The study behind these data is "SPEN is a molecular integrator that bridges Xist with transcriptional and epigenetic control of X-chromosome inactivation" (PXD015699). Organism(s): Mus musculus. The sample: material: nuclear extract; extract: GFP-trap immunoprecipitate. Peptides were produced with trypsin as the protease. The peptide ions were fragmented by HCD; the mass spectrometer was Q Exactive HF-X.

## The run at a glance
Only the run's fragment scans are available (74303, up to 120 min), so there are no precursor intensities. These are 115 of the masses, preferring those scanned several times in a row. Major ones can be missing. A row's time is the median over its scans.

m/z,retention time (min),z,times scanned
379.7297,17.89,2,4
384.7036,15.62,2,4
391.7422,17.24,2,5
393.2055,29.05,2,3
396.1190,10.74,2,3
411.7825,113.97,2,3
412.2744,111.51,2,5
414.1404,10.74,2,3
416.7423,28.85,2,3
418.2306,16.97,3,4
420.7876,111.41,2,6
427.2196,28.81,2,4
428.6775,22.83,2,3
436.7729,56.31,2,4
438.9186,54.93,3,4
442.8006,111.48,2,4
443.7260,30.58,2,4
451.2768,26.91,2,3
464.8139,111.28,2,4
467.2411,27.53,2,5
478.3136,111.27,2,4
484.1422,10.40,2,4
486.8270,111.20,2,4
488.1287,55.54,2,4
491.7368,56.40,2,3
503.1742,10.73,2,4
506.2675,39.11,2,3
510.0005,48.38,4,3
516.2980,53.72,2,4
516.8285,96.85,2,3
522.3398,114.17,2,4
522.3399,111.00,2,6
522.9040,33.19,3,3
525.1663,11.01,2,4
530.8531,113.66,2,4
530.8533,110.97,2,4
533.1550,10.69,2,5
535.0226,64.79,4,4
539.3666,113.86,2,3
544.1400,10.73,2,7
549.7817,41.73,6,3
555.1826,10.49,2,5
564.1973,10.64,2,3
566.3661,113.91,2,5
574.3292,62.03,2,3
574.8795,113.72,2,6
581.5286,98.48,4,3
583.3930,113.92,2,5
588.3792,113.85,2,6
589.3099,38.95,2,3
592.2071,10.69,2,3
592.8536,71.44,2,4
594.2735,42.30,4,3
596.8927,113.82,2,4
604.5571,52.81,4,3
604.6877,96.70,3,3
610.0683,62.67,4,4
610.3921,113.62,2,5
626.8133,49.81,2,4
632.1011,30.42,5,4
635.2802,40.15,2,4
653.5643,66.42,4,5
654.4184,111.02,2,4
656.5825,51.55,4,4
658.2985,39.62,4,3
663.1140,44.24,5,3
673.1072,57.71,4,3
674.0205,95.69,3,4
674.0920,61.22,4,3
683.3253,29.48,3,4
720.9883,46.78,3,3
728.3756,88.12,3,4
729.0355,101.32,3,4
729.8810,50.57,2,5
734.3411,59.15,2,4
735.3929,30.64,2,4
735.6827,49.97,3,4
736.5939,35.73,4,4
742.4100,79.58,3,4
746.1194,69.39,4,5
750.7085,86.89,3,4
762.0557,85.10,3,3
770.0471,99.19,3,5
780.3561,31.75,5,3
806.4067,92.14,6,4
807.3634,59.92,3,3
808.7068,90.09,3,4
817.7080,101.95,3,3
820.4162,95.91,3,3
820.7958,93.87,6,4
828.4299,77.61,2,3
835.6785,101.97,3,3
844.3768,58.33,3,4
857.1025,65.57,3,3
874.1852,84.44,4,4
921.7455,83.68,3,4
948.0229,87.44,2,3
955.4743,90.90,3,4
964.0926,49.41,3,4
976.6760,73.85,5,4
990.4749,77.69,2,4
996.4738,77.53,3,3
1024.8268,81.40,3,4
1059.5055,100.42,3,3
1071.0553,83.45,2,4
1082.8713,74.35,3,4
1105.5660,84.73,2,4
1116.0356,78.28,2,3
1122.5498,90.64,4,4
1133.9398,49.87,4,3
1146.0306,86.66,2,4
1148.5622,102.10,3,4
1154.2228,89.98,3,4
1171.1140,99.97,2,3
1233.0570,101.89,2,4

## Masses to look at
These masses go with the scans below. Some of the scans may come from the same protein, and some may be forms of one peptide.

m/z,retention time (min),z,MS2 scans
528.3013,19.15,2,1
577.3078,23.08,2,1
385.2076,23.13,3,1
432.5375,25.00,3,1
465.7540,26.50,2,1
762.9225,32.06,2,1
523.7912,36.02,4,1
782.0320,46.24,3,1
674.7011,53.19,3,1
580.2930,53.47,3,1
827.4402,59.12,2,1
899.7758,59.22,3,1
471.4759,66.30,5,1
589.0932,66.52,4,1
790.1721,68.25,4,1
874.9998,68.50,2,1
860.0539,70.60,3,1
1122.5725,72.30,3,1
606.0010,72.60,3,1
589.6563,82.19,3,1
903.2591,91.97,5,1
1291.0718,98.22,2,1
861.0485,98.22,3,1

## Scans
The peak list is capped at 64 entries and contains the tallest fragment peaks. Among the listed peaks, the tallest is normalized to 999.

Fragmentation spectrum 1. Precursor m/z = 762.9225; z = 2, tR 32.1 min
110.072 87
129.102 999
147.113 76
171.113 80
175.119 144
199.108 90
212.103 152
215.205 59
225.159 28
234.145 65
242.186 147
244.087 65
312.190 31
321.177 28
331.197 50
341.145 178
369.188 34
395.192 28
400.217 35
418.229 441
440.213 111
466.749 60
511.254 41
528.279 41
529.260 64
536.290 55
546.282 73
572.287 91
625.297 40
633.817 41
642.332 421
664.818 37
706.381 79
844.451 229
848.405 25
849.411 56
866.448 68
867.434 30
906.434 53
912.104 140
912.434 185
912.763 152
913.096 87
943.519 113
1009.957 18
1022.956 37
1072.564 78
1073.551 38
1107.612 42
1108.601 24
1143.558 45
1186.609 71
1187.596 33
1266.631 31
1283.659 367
Marked peaks:
147.11 y1 +K
234.15 y2 +S
321.18 y3 +S
418.23 y4 +P
844.45 y8
943.52 y9 +V
1072.56 y10 +E
1186.61 y11 +N
1283.66 y12 +P
642.33 y12²⁺
706.38 y13²⁺ +K
242.19 b2 +LK
1107.61 b10
129.10 y1-H2O
400.22 y4-H2O
528.28 y5-H2O
529.26 y5-NH3
1266.63 y12-NH3
633.82 y12-NH3²⁺
225.16 b2-NH3
171.11 internal VA
212.10 internal PN
341.15 internal PNE
440.21 internal PNEV
511.25 internal PNEVA
625.30 internal PNEVAN
Call: LKPNEVANIQPSSK
Reliability: high

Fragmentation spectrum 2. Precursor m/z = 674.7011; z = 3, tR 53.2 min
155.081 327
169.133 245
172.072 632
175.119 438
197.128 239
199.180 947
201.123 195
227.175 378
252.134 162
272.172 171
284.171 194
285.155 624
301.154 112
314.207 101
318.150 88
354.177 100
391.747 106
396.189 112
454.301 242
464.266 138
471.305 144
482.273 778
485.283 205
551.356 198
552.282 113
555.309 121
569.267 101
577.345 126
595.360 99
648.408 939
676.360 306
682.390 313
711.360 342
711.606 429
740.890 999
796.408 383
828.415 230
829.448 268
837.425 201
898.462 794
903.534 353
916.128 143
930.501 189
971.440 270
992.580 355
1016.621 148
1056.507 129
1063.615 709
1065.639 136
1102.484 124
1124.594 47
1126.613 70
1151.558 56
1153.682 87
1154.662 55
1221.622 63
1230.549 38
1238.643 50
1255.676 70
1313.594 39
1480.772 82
Marked peaks:
175.12 y1 +R
903.53 y8
1016.62 y9 +L
1153.68 y10 +H
577.35 y10²⁺
1480.77 y13 +PDD
740.89 y13²⁺
898.46 y16²⁺ +SVE
227.18 b2 +LL
314.21 b3 +S
796.41 y14-H2O²⁺
199.18 a2
Call: LLSVEPDDHLTVAESLKR
Reliability: fairly high

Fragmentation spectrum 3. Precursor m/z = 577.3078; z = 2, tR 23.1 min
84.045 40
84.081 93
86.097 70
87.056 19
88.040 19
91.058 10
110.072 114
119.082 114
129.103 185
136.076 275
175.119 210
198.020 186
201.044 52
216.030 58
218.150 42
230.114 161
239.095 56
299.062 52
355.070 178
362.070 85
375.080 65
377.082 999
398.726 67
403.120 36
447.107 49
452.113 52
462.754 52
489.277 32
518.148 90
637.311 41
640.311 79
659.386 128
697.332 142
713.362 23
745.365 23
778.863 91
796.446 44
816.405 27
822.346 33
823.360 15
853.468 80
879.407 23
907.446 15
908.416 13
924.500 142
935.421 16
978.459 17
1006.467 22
Marked peaks:
175.12 y1 +R
489.28 y4 +NSL
659.39 y6 +GI
796.45 y7 +H
398.73 y7²⁺
853.47 y8 +G
924.50 y9 +A
462.75 y9²⁺
230.11 b2 +TQ
84.05 Q-NH3 immonium
86.10 L/I immonium
87.06 N immonium
110.07 H immonium
Call: TQAGHGINSLR
Reliability: high

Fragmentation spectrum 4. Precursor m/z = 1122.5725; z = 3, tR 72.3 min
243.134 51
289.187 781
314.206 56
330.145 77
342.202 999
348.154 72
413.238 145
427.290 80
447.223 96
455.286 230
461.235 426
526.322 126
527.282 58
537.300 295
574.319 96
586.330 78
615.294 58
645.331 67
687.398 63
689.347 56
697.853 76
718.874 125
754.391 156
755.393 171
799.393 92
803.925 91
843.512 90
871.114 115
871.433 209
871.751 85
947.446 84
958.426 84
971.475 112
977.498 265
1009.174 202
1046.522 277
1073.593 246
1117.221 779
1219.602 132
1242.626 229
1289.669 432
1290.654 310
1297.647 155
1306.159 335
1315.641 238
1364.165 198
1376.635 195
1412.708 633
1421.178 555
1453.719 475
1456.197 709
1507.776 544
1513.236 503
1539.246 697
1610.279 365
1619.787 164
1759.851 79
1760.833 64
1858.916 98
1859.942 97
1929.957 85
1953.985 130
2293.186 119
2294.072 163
Marked peaks:
289.19 y3 +AAK
461.24 y5 +GD
574.32 y6 +I
687.40 y7 +L
843.51 y8 +R
1073.59 y10 +TE
537.30 y10²⁺
1289.67 y12 +TD
645.33 y12²⁺
718.87 y13²⁺ +F
1507.78 y14 +A
754.39 y14²⁺
803.93 y15²⁺ +V
1953.99 y18 +PSY
977.50 y18²⁺
1306.16 y24²⁺
1456.20 y27²⁺ +AND
342.20 b3 +VEI
455.29 b4 +I
526.32 b5 +A
755.39 b7 +ND
1412.71 b13
1759.85 b16 +PSY
1858.92 b17 +V
1929.96 b18 +A
1539.25 b28²⁺
1610.28 b30²⁺ +AA
1297.65 y24-NH3²⁺
697.85 b13-H2O²⁺
871.43 b16-H2O²⁺
314.21 a3
427.29 a4
243.13 internal EI
330.15 internal PSY-H2O
348.15 internal PSY
447.22 internal PSYV
Call: VEIIANDQGNRTTPSYVAFTDTERLIGDAAK
Reliability: high

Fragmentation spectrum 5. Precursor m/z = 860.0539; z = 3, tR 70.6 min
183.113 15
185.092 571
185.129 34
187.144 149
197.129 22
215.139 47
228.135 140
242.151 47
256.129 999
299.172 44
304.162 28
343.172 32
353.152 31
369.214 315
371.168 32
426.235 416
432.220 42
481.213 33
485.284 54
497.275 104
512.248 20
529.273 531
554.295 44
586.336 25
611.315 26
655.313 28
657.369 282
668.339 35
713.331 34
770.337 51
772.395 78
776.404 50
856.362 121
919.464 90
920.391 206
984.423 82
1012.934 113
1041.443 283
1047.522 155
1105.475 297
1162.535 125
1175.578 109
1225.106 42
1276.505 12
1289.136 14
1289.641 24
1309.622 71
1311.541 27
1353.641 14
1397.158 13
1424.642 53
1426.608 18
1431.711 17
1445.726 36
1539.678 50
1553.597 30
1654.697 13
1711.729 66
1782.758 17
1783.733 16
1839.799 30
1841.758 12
Marked peaks:
304.16 y2 +ER
432.22 y4 +GA
529.27 y5 +P
657.37 y6 +K
772.40 y7 +D
919.46 y8 +F
1047.52 y9 +Q
1309.62 y11 +FD
655.31 y11²⁺
1424.64 y12 +D
1539.68 y13 +D
770.34 y13²⁺
1654.70 y14 +D
1711.73 y15 +G
856.36 y15²⁺
1782.76 y16 +A
920.39 y17²⁺ +G
984.42 y19²⁺ +GA
1012.93 y20²⁺ +G
1041.44 y21²⁺ +G
1105.48 y23²⁺ +GA
185.09 b2 +[+42.0106]-AA
256.13 b3 +A
369.21 b4 +L
426.24 b5 +G
497.28 b6 +A
554.30 b7 +G
611.32 b8 +G
668.34 b9 +G
512.25 y5-NH3
228.14 a3
185.13 internal AL
242.15 internal ALG
299.17 internal LGAG
Call: [+42.0106]-AAALGAGGGAGAGDDDFDQFDKPGAER
Reliability: high

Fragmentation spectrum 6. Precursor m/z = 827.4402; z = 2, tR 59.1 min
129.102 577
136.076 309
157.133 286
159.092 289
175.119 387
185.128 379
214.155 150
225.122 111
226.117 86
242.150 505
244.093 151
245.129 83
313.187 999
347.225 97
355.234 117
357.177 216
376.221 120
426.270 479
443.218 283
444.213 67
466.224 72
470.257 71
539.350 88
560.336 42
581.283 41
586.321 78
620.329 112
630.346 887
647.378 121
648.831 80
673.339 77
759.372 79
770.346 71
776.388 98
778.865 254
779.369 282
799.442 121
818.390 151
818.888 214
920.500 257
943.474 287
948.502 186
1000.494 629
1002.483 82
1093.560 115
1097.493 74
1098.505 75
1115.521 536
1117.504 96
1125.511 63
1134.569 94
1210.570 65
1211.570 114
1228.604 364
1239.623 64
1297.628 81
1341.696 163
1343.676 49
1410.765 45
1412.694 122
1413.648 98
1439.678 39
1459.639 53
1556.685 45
Marked peaks:
347.23 y3 +TVK
630.35 y6 +PGE
943.47 y9 +PSE
1000.49 y10 +G
1115.52 y11 +D
1228.60 y12 +L
1341.70 y13 +L
185.13 b2 +AL
313.19 b3 +Q
426.27 b4 +L
539.35 b5 +L
129.10 y1-H2O
1098.51 y11-NH3
1211.57 y12-NH3
157.13 a2
214.16 internal LQ-CO
242.15 internal LQ
355.23 internal LQL
470.26 internal QLLD
Call: ALQLLDGPSEPGETVK
Reliability: high

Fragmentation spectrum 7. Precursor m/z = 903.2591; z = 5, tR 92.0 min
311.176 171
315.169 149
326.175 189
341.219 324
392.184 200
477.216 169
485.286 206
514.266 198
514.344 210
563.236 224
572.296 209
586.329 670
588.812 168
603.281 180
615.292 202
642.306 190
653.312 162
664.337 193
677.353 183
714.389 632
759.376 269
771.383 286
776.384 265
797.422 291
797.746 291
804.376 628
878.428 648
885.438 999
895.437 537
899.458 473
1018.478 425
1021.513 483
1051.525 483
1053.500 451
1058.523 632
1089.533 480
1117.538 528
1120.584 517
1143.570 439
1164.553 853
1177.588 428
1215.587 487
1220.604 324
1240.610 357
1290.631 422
Marked peaks: -
Call: no peptide assigned

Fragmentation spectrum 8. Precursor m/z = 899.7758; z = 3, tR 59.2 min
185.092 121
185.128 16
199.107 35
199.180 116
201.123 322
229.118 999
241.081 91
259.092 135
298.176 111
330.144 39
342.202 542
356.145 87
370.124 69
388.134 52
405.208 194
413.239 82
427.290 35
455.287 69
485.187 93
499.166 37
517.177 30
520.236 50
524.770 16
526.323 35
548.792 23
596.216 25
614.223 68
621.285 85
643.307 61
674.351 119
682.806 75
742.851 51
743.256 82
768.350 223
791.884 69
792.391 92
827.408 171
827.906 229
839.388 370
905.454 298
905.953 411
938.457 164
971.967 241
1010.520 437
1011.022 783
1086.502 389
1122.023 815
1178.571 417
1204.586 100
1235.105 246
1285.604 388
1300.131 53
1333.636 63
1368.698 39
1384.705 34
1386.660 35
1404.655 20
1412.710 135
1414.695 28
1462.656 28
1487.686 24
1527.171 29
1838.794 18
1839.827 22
Compared with scan 4, this peptide measures about 668.39 Da lighter. Shared peaks include that scan's b3, b4, b5 and b13. Moved by the same mass, divided by the ion's charge: scan 4's y10 to 405.21 (y3 here), y12 to 621.29 (y5 here), y14 to 839.39 (y7 here), y18 to 1285.60 (y11 here), y18²⁺ to 643.31 (y11²⁺ here).
Marked peaks:
405.21 y3 +TER
520.24 y4 +D
621.29 y5 +T
768.35 y6 +F
839.39 y7 +A
938.46 y8 +V
1285.60 y11 +PSY
643.31 y11²⁺
1386.66 y12 +T
971.97 y17²⁺
1086.50 y19²⁺ +ND
1122.02 y20²⁺ +A
1178.57 y21²⁺ +I
1235.11 y22²⁺ +I
229.12 b2 +VE
342.20 b3 +I
455.29 b4 +I
526.32 b5 +A
1412.71 b13
201.12 a2
427.29 a4
185.09 internal PS
185.13 internal IA
199.11 internal TP
Call: VEIIANDQGNRTTPSYVAFTDTER
Reliability: high

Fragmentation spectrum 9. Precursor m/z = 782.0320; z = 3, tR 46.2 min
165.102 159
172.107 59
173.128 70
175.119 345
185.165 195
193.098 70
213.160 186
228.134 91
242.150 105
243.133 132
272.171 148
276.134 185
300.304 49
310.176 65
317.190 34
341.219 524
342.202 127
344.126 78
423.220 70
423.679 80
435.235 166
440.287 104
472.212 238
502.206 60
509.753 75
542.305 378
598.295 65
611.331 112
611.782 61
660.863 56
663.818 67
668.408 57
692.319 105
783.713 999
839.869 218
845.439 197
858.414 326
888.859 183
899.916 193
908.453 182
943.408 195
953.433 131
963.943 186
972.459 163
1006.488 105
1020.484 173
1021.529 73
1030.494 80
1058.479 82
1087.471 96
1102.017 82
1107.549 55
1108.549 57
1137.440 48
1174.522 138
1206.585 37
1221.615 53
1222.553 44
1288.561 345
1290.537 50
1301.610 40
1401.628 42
Marked peaks:
175.12 y1 +R
317.19 y3 +AA
542.31 y5 +PQ
943.41 y8 +PHS[+79.9663]
472.21 y8²⁺
888.86 y15²⁺
213.16 b2 +VL
341.22 b3 +Q
440.29 b4 +V
611.33 y6-H3PO4
845.44 y8-H3PO4
423.22 y8-H3PO4²⁺
839.87 y15-H3PO4²⁺
185.17 a2
344.13 internal PMD
Call: VLQVKPMDMEETPHS[+79.9663]PQAAR
Reliability: high

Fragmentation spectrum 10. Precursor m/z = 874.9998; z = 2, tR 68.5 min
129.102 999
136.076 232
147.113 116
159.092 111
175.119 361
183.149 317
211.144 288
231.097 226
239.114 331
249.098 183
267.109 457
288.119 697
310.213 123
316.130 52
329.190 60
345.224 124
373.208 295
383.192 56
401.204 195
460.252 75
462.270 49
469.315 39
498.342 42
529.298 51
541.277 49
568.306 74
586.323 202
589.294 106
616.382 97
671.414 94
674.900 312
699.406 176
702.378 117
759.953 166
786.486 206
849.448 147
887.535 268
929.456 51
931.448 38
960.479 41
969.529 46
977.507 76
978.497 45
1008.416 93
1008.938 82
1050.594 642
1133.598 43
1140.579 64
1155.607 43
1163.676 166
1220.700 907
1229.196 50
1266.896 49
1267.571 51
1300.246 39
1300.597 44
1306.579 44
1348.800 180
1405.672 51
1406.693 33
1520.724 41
Marked peaks:
175.12 y1 +R
616.38 y6
786.49 y8 +GL
887.54 y9 +T
1050.59 y10 +Y
1163.68 y11 +I
1220.70 y12 +G
1348.80 y13 +K
674.90 y13²⁺
759.95 y15²⁺ +GL
231.10 b2 +TE
288.12 b3 +G
401.20 b4 +L
529.30 b5 +K
586.32 b6 +G
699.41 b7 +I
383.19 b4-H2O
568.31 b6-H2O
373.21 a4
462.27 internal KGIY
136.08 Y immonium
Call: TEGLKGIYTGLSAGLLR
Reliability: high

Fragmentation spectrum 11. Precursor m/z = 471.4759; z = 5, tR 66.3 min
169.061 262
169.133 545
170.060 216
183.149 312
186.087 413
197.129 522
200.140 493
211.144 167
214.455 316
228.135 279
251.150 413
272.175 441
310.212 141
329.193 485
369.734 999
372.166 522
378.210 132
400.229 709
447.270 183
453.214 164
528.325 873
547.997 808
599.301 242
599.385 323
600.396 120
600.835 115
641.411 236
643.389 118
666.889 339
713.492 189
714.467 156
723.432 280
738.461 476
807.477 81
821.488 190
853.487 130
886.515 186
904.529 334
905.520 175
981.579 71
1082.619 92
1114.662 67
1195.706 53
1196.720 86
Marked peaks:
329.19 y3 +PGR
400.23 y4 +A
528.33 y5 +K
641.41 y6 +L
738.46 y7 +P
369.73 y7²⁺
853.49 y8 +D
981.58 y9 +K
1195.71 y11 +LT
666.89 y12²⁺ +H
723.43 y13²⁺ +L
821.49 y15²⁺ +PV
548.00 y15³⁺
186.09 b2 +GQ
372.17 b3 +W
169.06 b2-NH3
169.13 internal PV-CO
183.15 internal LP-CO
197.13 internal PV
200.14 internal KA
211.14 internal LP
228.14 internal IN
251.15 internal LH
310.21 internal LPV
447.27 internal PVLH
Call: GQWINLPVLHLTKDPLKAPGR
Reliability: high

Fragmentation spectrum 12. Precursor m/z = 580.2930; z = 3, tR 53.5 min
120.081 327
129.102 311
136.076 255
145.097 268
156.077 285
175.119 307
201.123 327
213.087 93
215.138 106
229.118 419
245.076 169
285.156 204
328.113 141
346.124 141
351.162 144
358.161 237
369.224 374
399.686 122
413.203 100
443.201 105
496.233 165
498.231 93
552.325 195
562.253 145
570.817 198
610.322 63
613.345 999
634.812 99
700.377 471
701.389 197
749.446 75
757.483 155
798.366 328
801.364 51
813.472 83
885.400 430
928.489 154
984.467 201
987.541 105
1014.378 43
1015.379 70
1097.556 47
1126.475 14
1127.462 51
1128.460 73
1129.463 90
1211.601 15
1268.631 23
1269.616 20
Marked peaks:
175.12 y1 +R
351.16 y6²⁺
798.37 y7 +P
399.69 y7²⁺
885.40 y8 +S
443.20 y8²⁺
984.47 y9 +V
1097.56 y10 +L
1211.60 y11 +N
1268.63 y12 +G
634.81 y12²⁺
229.12 b2 +ID
358.16 b3 +E
201.12 a2
285.16 internal LGN
Call: IDELGNLVSPHMNGSR
Reliability: fairly high

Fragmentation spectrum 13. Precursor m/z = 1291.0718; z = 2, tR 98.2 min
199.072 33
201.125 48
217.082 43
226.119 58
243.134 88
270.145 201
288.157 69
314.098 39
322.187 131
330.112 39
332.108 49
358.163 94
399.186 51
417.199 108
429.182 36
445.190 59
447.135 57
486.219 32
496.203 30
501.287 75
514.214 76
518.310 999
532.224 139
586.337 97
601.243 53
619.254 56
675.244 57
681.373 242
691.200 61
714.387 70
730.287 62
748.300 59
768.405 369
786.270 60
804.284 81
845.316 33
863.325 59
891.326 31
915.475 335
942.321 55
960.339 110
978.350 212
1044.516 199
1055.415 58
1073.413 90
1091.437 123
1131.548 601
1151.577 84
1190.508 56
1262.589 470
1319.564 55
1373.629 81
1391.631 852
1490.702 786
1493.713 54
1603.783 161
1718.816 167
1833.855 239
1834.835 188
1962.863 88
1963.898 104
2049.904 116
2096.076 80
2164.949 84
Marked peaks:
322.19 y2 +FR
518.31 y4 +PV
681.37 y5 +Y
768.41 y6 +S
915.48 y7 +F
1044.52 y8 +E
1131.55 y9 +S
1262.59 y10 +M
1391.63 y11 +E
1490.70 y12 +V
1603.78 y13 +I
1718.82 y14 +D
1833.86 y15 +D
1962.86 y16 +E
2049.90 y17 +S
2164.95 y18 +D
288.16 b3 +SSL
417.20 b4 +E
532.22 b5 +D
619.25 b6 +S
748.30 b7 +E
863.33 b8 +D
978.35 b9 +D
1091.44 b10 +I
1190.51 b11 +V
501.29 y4-NH3
1373.63 y11-H2O
270.15 b3-H2O
399.19 b4-H2O
514.21 b5-H2O
601.24 b6-H2O
730.29 b7-H2O
845.32 b8-H2O
960.34 b9-H2O
199.07 internal SE-H2O
201.13 internal SL
217.08 internal SE
243.13 internal LE
314.10 internal EDS-H2O
332.11 internal EDS
358.16 internal LED
445.19 internal SLED
447.14 internal DSED
Call: SSLEDSEDDIVEMSEFSYPVFR
Reliability: high

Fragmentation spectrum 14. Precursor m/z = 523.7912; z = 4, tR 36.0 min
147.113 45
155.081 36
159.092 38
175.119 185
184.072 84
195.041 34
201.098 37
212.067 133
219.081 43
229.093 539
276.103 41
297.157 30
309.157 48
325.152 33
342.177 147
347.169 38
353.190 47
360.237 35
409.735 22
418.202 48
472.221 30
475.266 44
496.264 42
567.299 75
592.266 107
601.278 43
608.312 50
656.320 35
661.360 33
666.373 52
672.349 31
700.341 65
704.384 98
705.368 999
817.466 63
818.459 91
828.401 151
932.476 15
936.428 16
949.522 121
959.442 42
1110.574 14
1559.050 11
Marked peaks:
175.12 y1 +R
496.26 y4 +HSP
567.30 y5 +A
666.37 y6 +V
949.52 y9 +PSV
475.27 y9²⁺
704.38 b6
817.47 b7 +L
342.18 y3-NH3
Call: EHRPALLPTQPSVVAHSPR
Reliability: fairly high

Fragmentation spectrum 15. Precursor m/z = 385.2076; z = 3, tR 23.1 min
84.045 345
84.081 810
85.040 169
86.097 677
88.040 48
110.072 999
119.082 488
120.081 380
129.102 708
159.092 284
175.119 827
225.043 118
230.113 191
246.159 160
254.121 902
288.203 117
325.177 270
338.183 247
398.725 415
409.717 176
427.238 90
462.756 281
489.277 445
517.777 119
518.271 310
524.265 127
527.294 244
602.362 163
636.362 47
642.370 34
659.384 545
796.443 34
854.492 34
The same neutral mass as scan 3, at another charge and at about the same time. Shared peaks include scan 3's b2, y1, y4, y6, y7, y7²⁺ and y9²⁺.
Marked peaks:
175.12 y1 +R
288.20 y2 +L
489.28 y4 +NS
602.36 y5 +I
659.38 y6 +G
796.44 y7 +H
398.73 y7²⁺
427.24 y8²⁺ +G
462.76 y9²⁺ +A
230.11 b2 +TQ
517.78 y10-H2O²⁺
518.27 y10-NH3²⁺
84.05 Q-NH3 immonium
86.10 L/I immonium
110.07 H immonium
Call: TQAGHGINSLR
Reliability: high

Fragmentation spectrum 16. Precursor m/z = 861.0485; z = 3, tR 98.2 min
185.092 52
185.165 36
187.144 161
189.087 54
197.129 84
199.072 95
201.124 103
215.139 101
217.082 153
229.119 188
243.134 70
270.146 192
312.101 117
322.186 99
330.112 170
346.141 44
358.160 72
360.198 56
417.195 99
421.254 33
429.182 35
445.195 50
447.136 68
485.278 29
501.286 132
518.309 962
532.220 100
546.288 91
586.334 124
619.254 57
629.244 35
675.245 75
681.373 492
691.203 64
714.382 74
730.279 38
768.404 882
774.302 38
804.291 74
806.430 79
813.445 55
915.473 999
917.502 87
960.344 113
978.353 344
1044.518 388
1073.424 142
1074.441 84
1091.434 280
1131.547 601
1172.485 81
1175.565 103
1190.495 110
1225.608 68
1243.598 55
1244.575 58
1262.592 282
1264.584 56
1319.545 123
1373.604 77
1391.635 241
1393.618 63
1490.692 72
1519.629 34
Same neutral mass as scan 13, in a different charge state and at about the same time. Recurring here: scan 13's y5, y6, y7, y8, y9, y10, y11 and y12.
Marked peaks:
322.19 y2 +FR
421.25 y3 +V
518.31 y4 +P
681.37 y5 +Y
768.40 y6 +S
915.47 y7 +F
1044.52 y8 +E
1131.55 y9 +S
1262.59 y10 +M
1391.64 y11 +E
1490.69 y12 +V
417.20 b4
532.22 b5 +D
619.25 b6 +S
978.35 b9 +EDD
1091.43 b10 +I
1190.50 b11 +V
1319.55 b12 +E
501.29 y4-NH3
1244.58 y10-H2O
1373.60 y11-H2O
1074.44 y18-NH3²⁺
270.15 b3-H2O
730.28 b7-H2O
960.34 b9-H2O
1073.42 b10-H2O
1172.49 b11-H2O
1519.63 b14-H2O
189.09 internal SE-CO
197.13 internal PV
199.07 internal SE-H2O
201.12 internal SL
215.14 internal LE-CO
217.08 internal SE
229.12 internal DI
243.13 internal LE
358.16 internal LED
445.20 internal SLED
447.14 internal DSED
Call: SSLEDSEDDIVEMSEFSYPVFR
Reliability: high

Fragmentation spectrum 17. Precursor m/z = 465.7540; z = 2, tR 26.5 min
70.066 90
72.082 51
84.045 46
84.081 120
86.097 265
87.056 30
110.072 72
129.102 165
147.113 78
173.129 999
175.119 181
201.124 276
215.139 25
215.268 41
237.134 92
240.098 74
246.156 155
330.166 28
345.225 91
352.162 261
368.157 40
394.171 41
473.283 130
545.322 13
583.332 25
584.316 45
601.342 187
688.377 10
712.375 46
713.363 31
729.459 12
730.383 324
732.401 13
Marked peaks:
175.12 y1 +R
246.16 y2 +A
345.23 y3 +V
473.28 y4 +Q
601.34 y5 +Q
730.38 y6 +E
201.12 b2 +SL
330.17 b3 +E
584.32 y5-NH3
712.38 y6-H2O
713.36 y6-NH3
173.13 a2
72.08 V immonium
84.05 E-H2O immonium
86.10 L/I immonium
Call: SLEQQVAR
Reliability: high

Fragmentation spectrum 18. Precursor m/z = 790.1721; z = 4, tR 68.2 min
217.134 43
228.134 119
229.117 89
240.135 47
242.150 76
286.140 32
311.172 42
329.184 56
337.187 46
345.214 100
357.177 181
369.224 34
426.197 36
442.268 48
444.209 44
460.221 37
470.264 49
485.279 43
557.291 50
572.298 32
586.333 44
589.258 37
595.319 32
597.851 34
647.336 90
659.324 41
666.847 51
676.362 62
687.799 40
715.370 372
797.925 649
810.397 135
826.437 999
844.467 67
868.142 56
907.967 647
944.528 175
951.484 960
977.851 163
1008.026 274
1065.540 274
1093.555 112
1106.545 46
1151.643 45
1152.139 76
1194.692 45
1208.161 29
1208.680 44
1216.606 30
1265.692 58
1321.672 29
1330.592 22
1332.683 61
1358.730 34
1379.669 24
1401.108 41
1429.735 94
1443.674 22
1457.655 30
Marked peaks:
345.21 y3 +PTK
944.53 y9
1194.69 y11 +HI
597.85 y11²⁺
1151.64 y21²⁺
1208.16 y22²⁺ +I
1265.69 y23²⁺ +D
228.13 b2 +NI
329.18 b3 +T
485.28 y5-H2O
311.17 b3-H2O
426.20 b4-NH3
1321.67 b12-H2O
1152.14 y21²⁺ 13C
Call: NITNNADIQQINRPSNVAHILQSLSAPTK
Reliability: fairly high
Probably mixed in: GALDLSYGPGPSLRPQNVTSWR [z=3] - b3 242.15, b4 357.18, b5 470.26, b6 557.29

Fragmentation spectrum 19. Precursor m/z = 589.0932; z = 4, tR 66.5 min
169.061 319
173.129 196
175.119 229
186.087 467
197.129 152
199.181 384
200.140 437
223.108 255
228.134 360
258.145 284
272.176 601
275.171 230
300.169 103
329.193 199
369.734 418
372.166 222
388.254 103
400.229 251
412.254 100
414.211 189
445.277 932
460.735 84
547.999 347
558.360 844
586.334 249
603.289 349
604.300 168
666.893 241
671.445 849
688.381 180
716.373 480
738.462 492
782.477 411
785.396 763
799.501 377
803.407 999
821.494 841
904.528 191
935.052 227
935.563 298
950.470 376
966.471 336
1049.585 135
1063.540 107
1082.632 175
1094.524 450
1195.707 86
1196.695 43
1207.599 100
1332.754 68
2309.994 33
The same neutral mass as scan 11, at another charge and at about the same time. Shared peaks include scan 11's y3, y4, y7, y7²⁺, y11, y12²⁺, y15²⁺ and y15³⁺.
Marked peaks:
175.12 y1 +R
329.19 y3 +PG
400.23 y4 +A
738.46 y7 +PLK
369.73 y7²⁺
1082.63 y10 +TKD
1195.71 y11 +L
666.89 y12²⁺ +H
821.49 y15²⁺ +PVL
548.00 y15³⁺
935.05 y17²⁺ +NL
186.09 b2 +GQ
372.17 b3 +W
169.06 b2-NH3
414.21 internal WIN
Call: GQWINLPVLHLTKDPLKAPGR
Reliability: high

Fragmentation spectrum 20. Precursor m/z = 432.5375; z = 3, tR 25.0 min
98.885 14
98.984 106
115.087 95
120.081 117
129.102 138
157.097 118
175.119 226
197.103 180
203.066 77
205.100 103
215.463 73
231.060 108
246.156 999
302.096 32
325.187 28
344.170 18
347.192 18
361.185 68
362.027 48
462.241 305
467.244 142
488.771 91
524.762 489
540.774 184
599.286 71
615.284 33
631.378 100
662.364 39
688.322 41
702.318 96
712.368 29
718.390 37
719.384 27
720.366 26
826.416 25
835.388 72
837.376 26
Marked peaks:
175.12 y1 +R
246.16 y2 +A
599.29 y5 +HSE
712.37 y6 +L
826.42 y7 +N
462.24 y8²⁺ +P
231.06 b2 +DD
302.10 b3 +A
524.76 y10-NH3²⁺
203.07 a2
325.19 internal PNL
Call: DDAAPNLHSEAR
Reliability: high

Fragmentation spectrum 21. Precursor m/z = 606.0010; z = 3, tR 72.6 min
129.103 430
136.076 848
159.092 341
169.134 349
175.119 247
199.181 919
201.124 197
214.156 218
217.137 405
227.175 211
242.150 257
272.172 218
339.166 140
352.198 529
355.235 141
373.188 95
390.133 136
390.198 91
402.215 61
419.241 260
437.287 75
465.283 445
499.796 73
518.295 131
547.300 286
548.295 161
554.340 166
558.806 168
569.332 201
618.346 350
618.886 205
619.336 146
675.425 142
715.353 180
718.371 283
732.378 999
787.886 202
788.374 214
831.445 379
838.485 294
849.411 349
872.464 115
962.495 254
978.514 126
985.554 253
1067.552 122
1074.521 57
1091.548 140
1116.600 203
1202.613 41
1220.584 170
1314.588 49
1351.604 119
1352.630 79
Marked peaks:
175.12 y1 +R
272.17 y2 +P
419.24 y3 +F
547.30 y4 +Q
732.38 y6 +NA
831.45 y7 +V
978.51 y8 +F
352.20 b3 +ITH
465.28 b4 +I
675.43 b6 +PL
838.49 b7 +Y
985.55 b8 +F
402.22 y3-NH3
715.35 y6-NH3
437.29 a4
373.19 internal QFP
136.08 Y immonium
Call: ITHIPLYFVNAQFPR
Reliability: high
Probably mixed in: LIQLMEEIMAEKENK [z=3] - b2 227.18, b3 355.24, y3 390.20, y4 518.30, y6 718.37, y7 849.41, y8 962.50, y9 1091.55, y10 1220.58

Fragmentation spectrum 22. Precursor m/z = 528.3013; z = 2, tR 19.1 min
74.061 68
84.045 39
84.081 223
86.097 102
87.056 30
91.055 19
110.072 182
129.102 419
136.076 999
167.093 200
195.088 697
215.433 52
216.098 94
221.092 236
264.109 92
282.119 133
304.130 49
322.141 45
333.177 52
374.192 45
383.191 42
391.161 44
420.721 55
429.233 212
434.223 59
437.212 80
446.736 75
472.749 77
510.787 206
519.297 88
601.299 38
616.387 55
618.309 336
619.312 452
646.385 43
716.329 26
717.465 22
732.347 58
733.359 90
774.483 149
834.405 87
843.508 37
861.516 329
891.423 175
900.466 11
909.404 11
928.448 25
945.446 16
Marked peaks:
717.47 y6
774.48 y7 +G
861.52 y8 +S
195.09 b2 +GH
282.12 b3 +S
129.10 y1-H2O
843.51 y8-H2O
264.11 b3-H2O
446.74 b9-NH3²⁺
167.09 a2
519.30 prec-H2O²⁺
74.06 T immonium
84.08 K-NH3 immonium
86.10 L/I immonium
110.07 H immonium
Call: GHSGTLSLRK
Reliability: fairly high
Probably mixed in: YGTNPSTGEK [z=2] - b2 221.09, b3 322.14, y3 333.18, y4 434.22, y6 618.31

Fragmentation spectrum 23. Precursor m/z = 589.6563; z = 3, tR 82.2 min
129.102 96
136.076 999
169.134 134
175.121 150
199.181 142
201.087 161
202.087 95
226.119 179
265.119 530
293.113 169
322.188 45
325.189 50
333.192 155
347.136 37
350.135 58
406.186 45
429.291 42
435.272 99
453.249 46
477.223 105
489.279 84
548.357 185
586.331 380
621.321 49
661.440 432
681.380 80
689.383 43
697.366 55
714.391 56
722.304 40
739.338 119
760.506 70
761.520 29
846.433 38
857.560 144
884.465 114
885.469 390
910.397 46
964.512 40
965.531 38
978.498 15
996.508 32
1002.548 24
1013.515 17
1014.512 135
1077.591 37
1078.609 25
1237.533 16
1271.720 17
Marked peaks:
175.12 y1 +R
322.19 y2 +F
435.27 y3 +L
548.36 y4 +L
661.44 y5 +I
760.51 y6 +V
857.56 y7 +P
429.29 y7²⁺
1271.72 y11
739.34 b7
910.40 b9 +GN
722.30 b7-NH3
325.19 internal PQV
453.25 internal PQVQ
Call: GNPQVQDGNPVILLFR
Reliability: high

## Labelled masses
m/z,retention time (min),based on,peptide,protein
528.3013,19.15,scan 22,GHSGTLSLRK,Cobl
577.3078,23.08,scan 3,TQAGHGINSLR,Cobl
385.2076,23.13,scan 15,TQAGHGINSLR,Cobl
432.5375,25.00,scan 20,DDAAPNLHSEAR,Cobl
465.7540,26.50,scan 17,SLEQQVAR,Paxip1
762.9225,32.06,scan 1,LKPNEVANIQPSSK,Paxip1
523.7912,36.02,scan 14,EHRPALLPTQPSVVAHSPR,Rbm33
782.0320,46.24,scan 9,VLQVKPMDMEETPHS[+79.9663]PQAAR,Rbm33
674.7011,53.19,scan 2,LLSVEPDDHLTVAESLKR,Rcbtb2
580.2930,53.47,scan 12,IDELGNLVSPHMNGSR,Cobl
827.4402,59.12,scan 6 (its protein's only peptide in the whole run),ALQLLDGPSEPGETVK,She (rests on one peptide)
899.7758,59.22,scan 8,VEIIANDQGNRTTPSYVAFTDTER,Hspa8 (or a close relative)
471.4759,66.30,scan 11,GQWINLPVLHLTKDPLKAPGR,Aaas
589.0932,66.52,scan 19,GQWINLPVLHLTKDPLKAPGR,Aaas
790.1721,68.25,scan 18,NITNNADIQQINRPSNVAHILQSLSAPTK,Paxip1
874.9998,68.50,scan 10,TEGLKGIYTGLSAGLLR,Slc25a11
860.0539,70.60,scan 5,[+42.0106]-AAALGAGGGAGAGDDDFDQFDKPGAER,Rbm33
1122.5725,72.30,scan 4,VEIIANDQGNRTTPSYVAFTDTERLIGDAAK,Hspa8 (or a close relative)
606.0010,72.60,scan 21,ITHIPLYFVNAQFPR,Aaas
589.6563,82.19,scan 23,GNPQVQDGNPVILLFR,Aaas
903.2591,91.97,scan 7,unlabelled,-
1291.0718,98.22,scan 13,SSLEDSEDDIVEMSEFSYPVFR,Rcbtb2
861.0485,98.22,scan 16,SSLEDSEDDIVEMSEFSYPVFR,Rcbtb2

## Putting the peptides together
- Scans 1, 17 and 18: 3 peptides of PAX-interacting protein 1 (Paxip1, Q6NZQ4). These scans cover residues 335-371 and 821-834 of its 1056 residues.
- Scans 2, 13 and 16: 2 peptides of RCC1 and BTB domain-containing protein 2 (Rcbtb2, Q99LJ7). These scans cover residues 369-386 and 421-442 of its 551 residues.
- Scans 3, 12, 15, 20 and 22: 4 peptides of Protein cordon-bleu (Cobl, Q5NBX1). These scans cover residues 735-745, 808-823, 988-999 and 1235-1244 of its 1337 residues.
- Scans 4 and 8: 2 peptides of Heat shock cognate 71 kDa protein (Hspa8, P63017). These scans cover residues 26-56 of its 646 residues. Each could also come from a close relative.
- Scans 5, 9 and 14: 3 peptides of RNA-binding protein 33 (Rbm33, Q9CXK9). These scans cover residues 2-28, 341-359 and 988-1007 of its 1231 residues.
- Scans 11, 19, 21 and 23: 3 peptides of Aladin (Aaas, P58742). These scans cover residues 40-60, 417-432 and 479-493 of its 546 residues.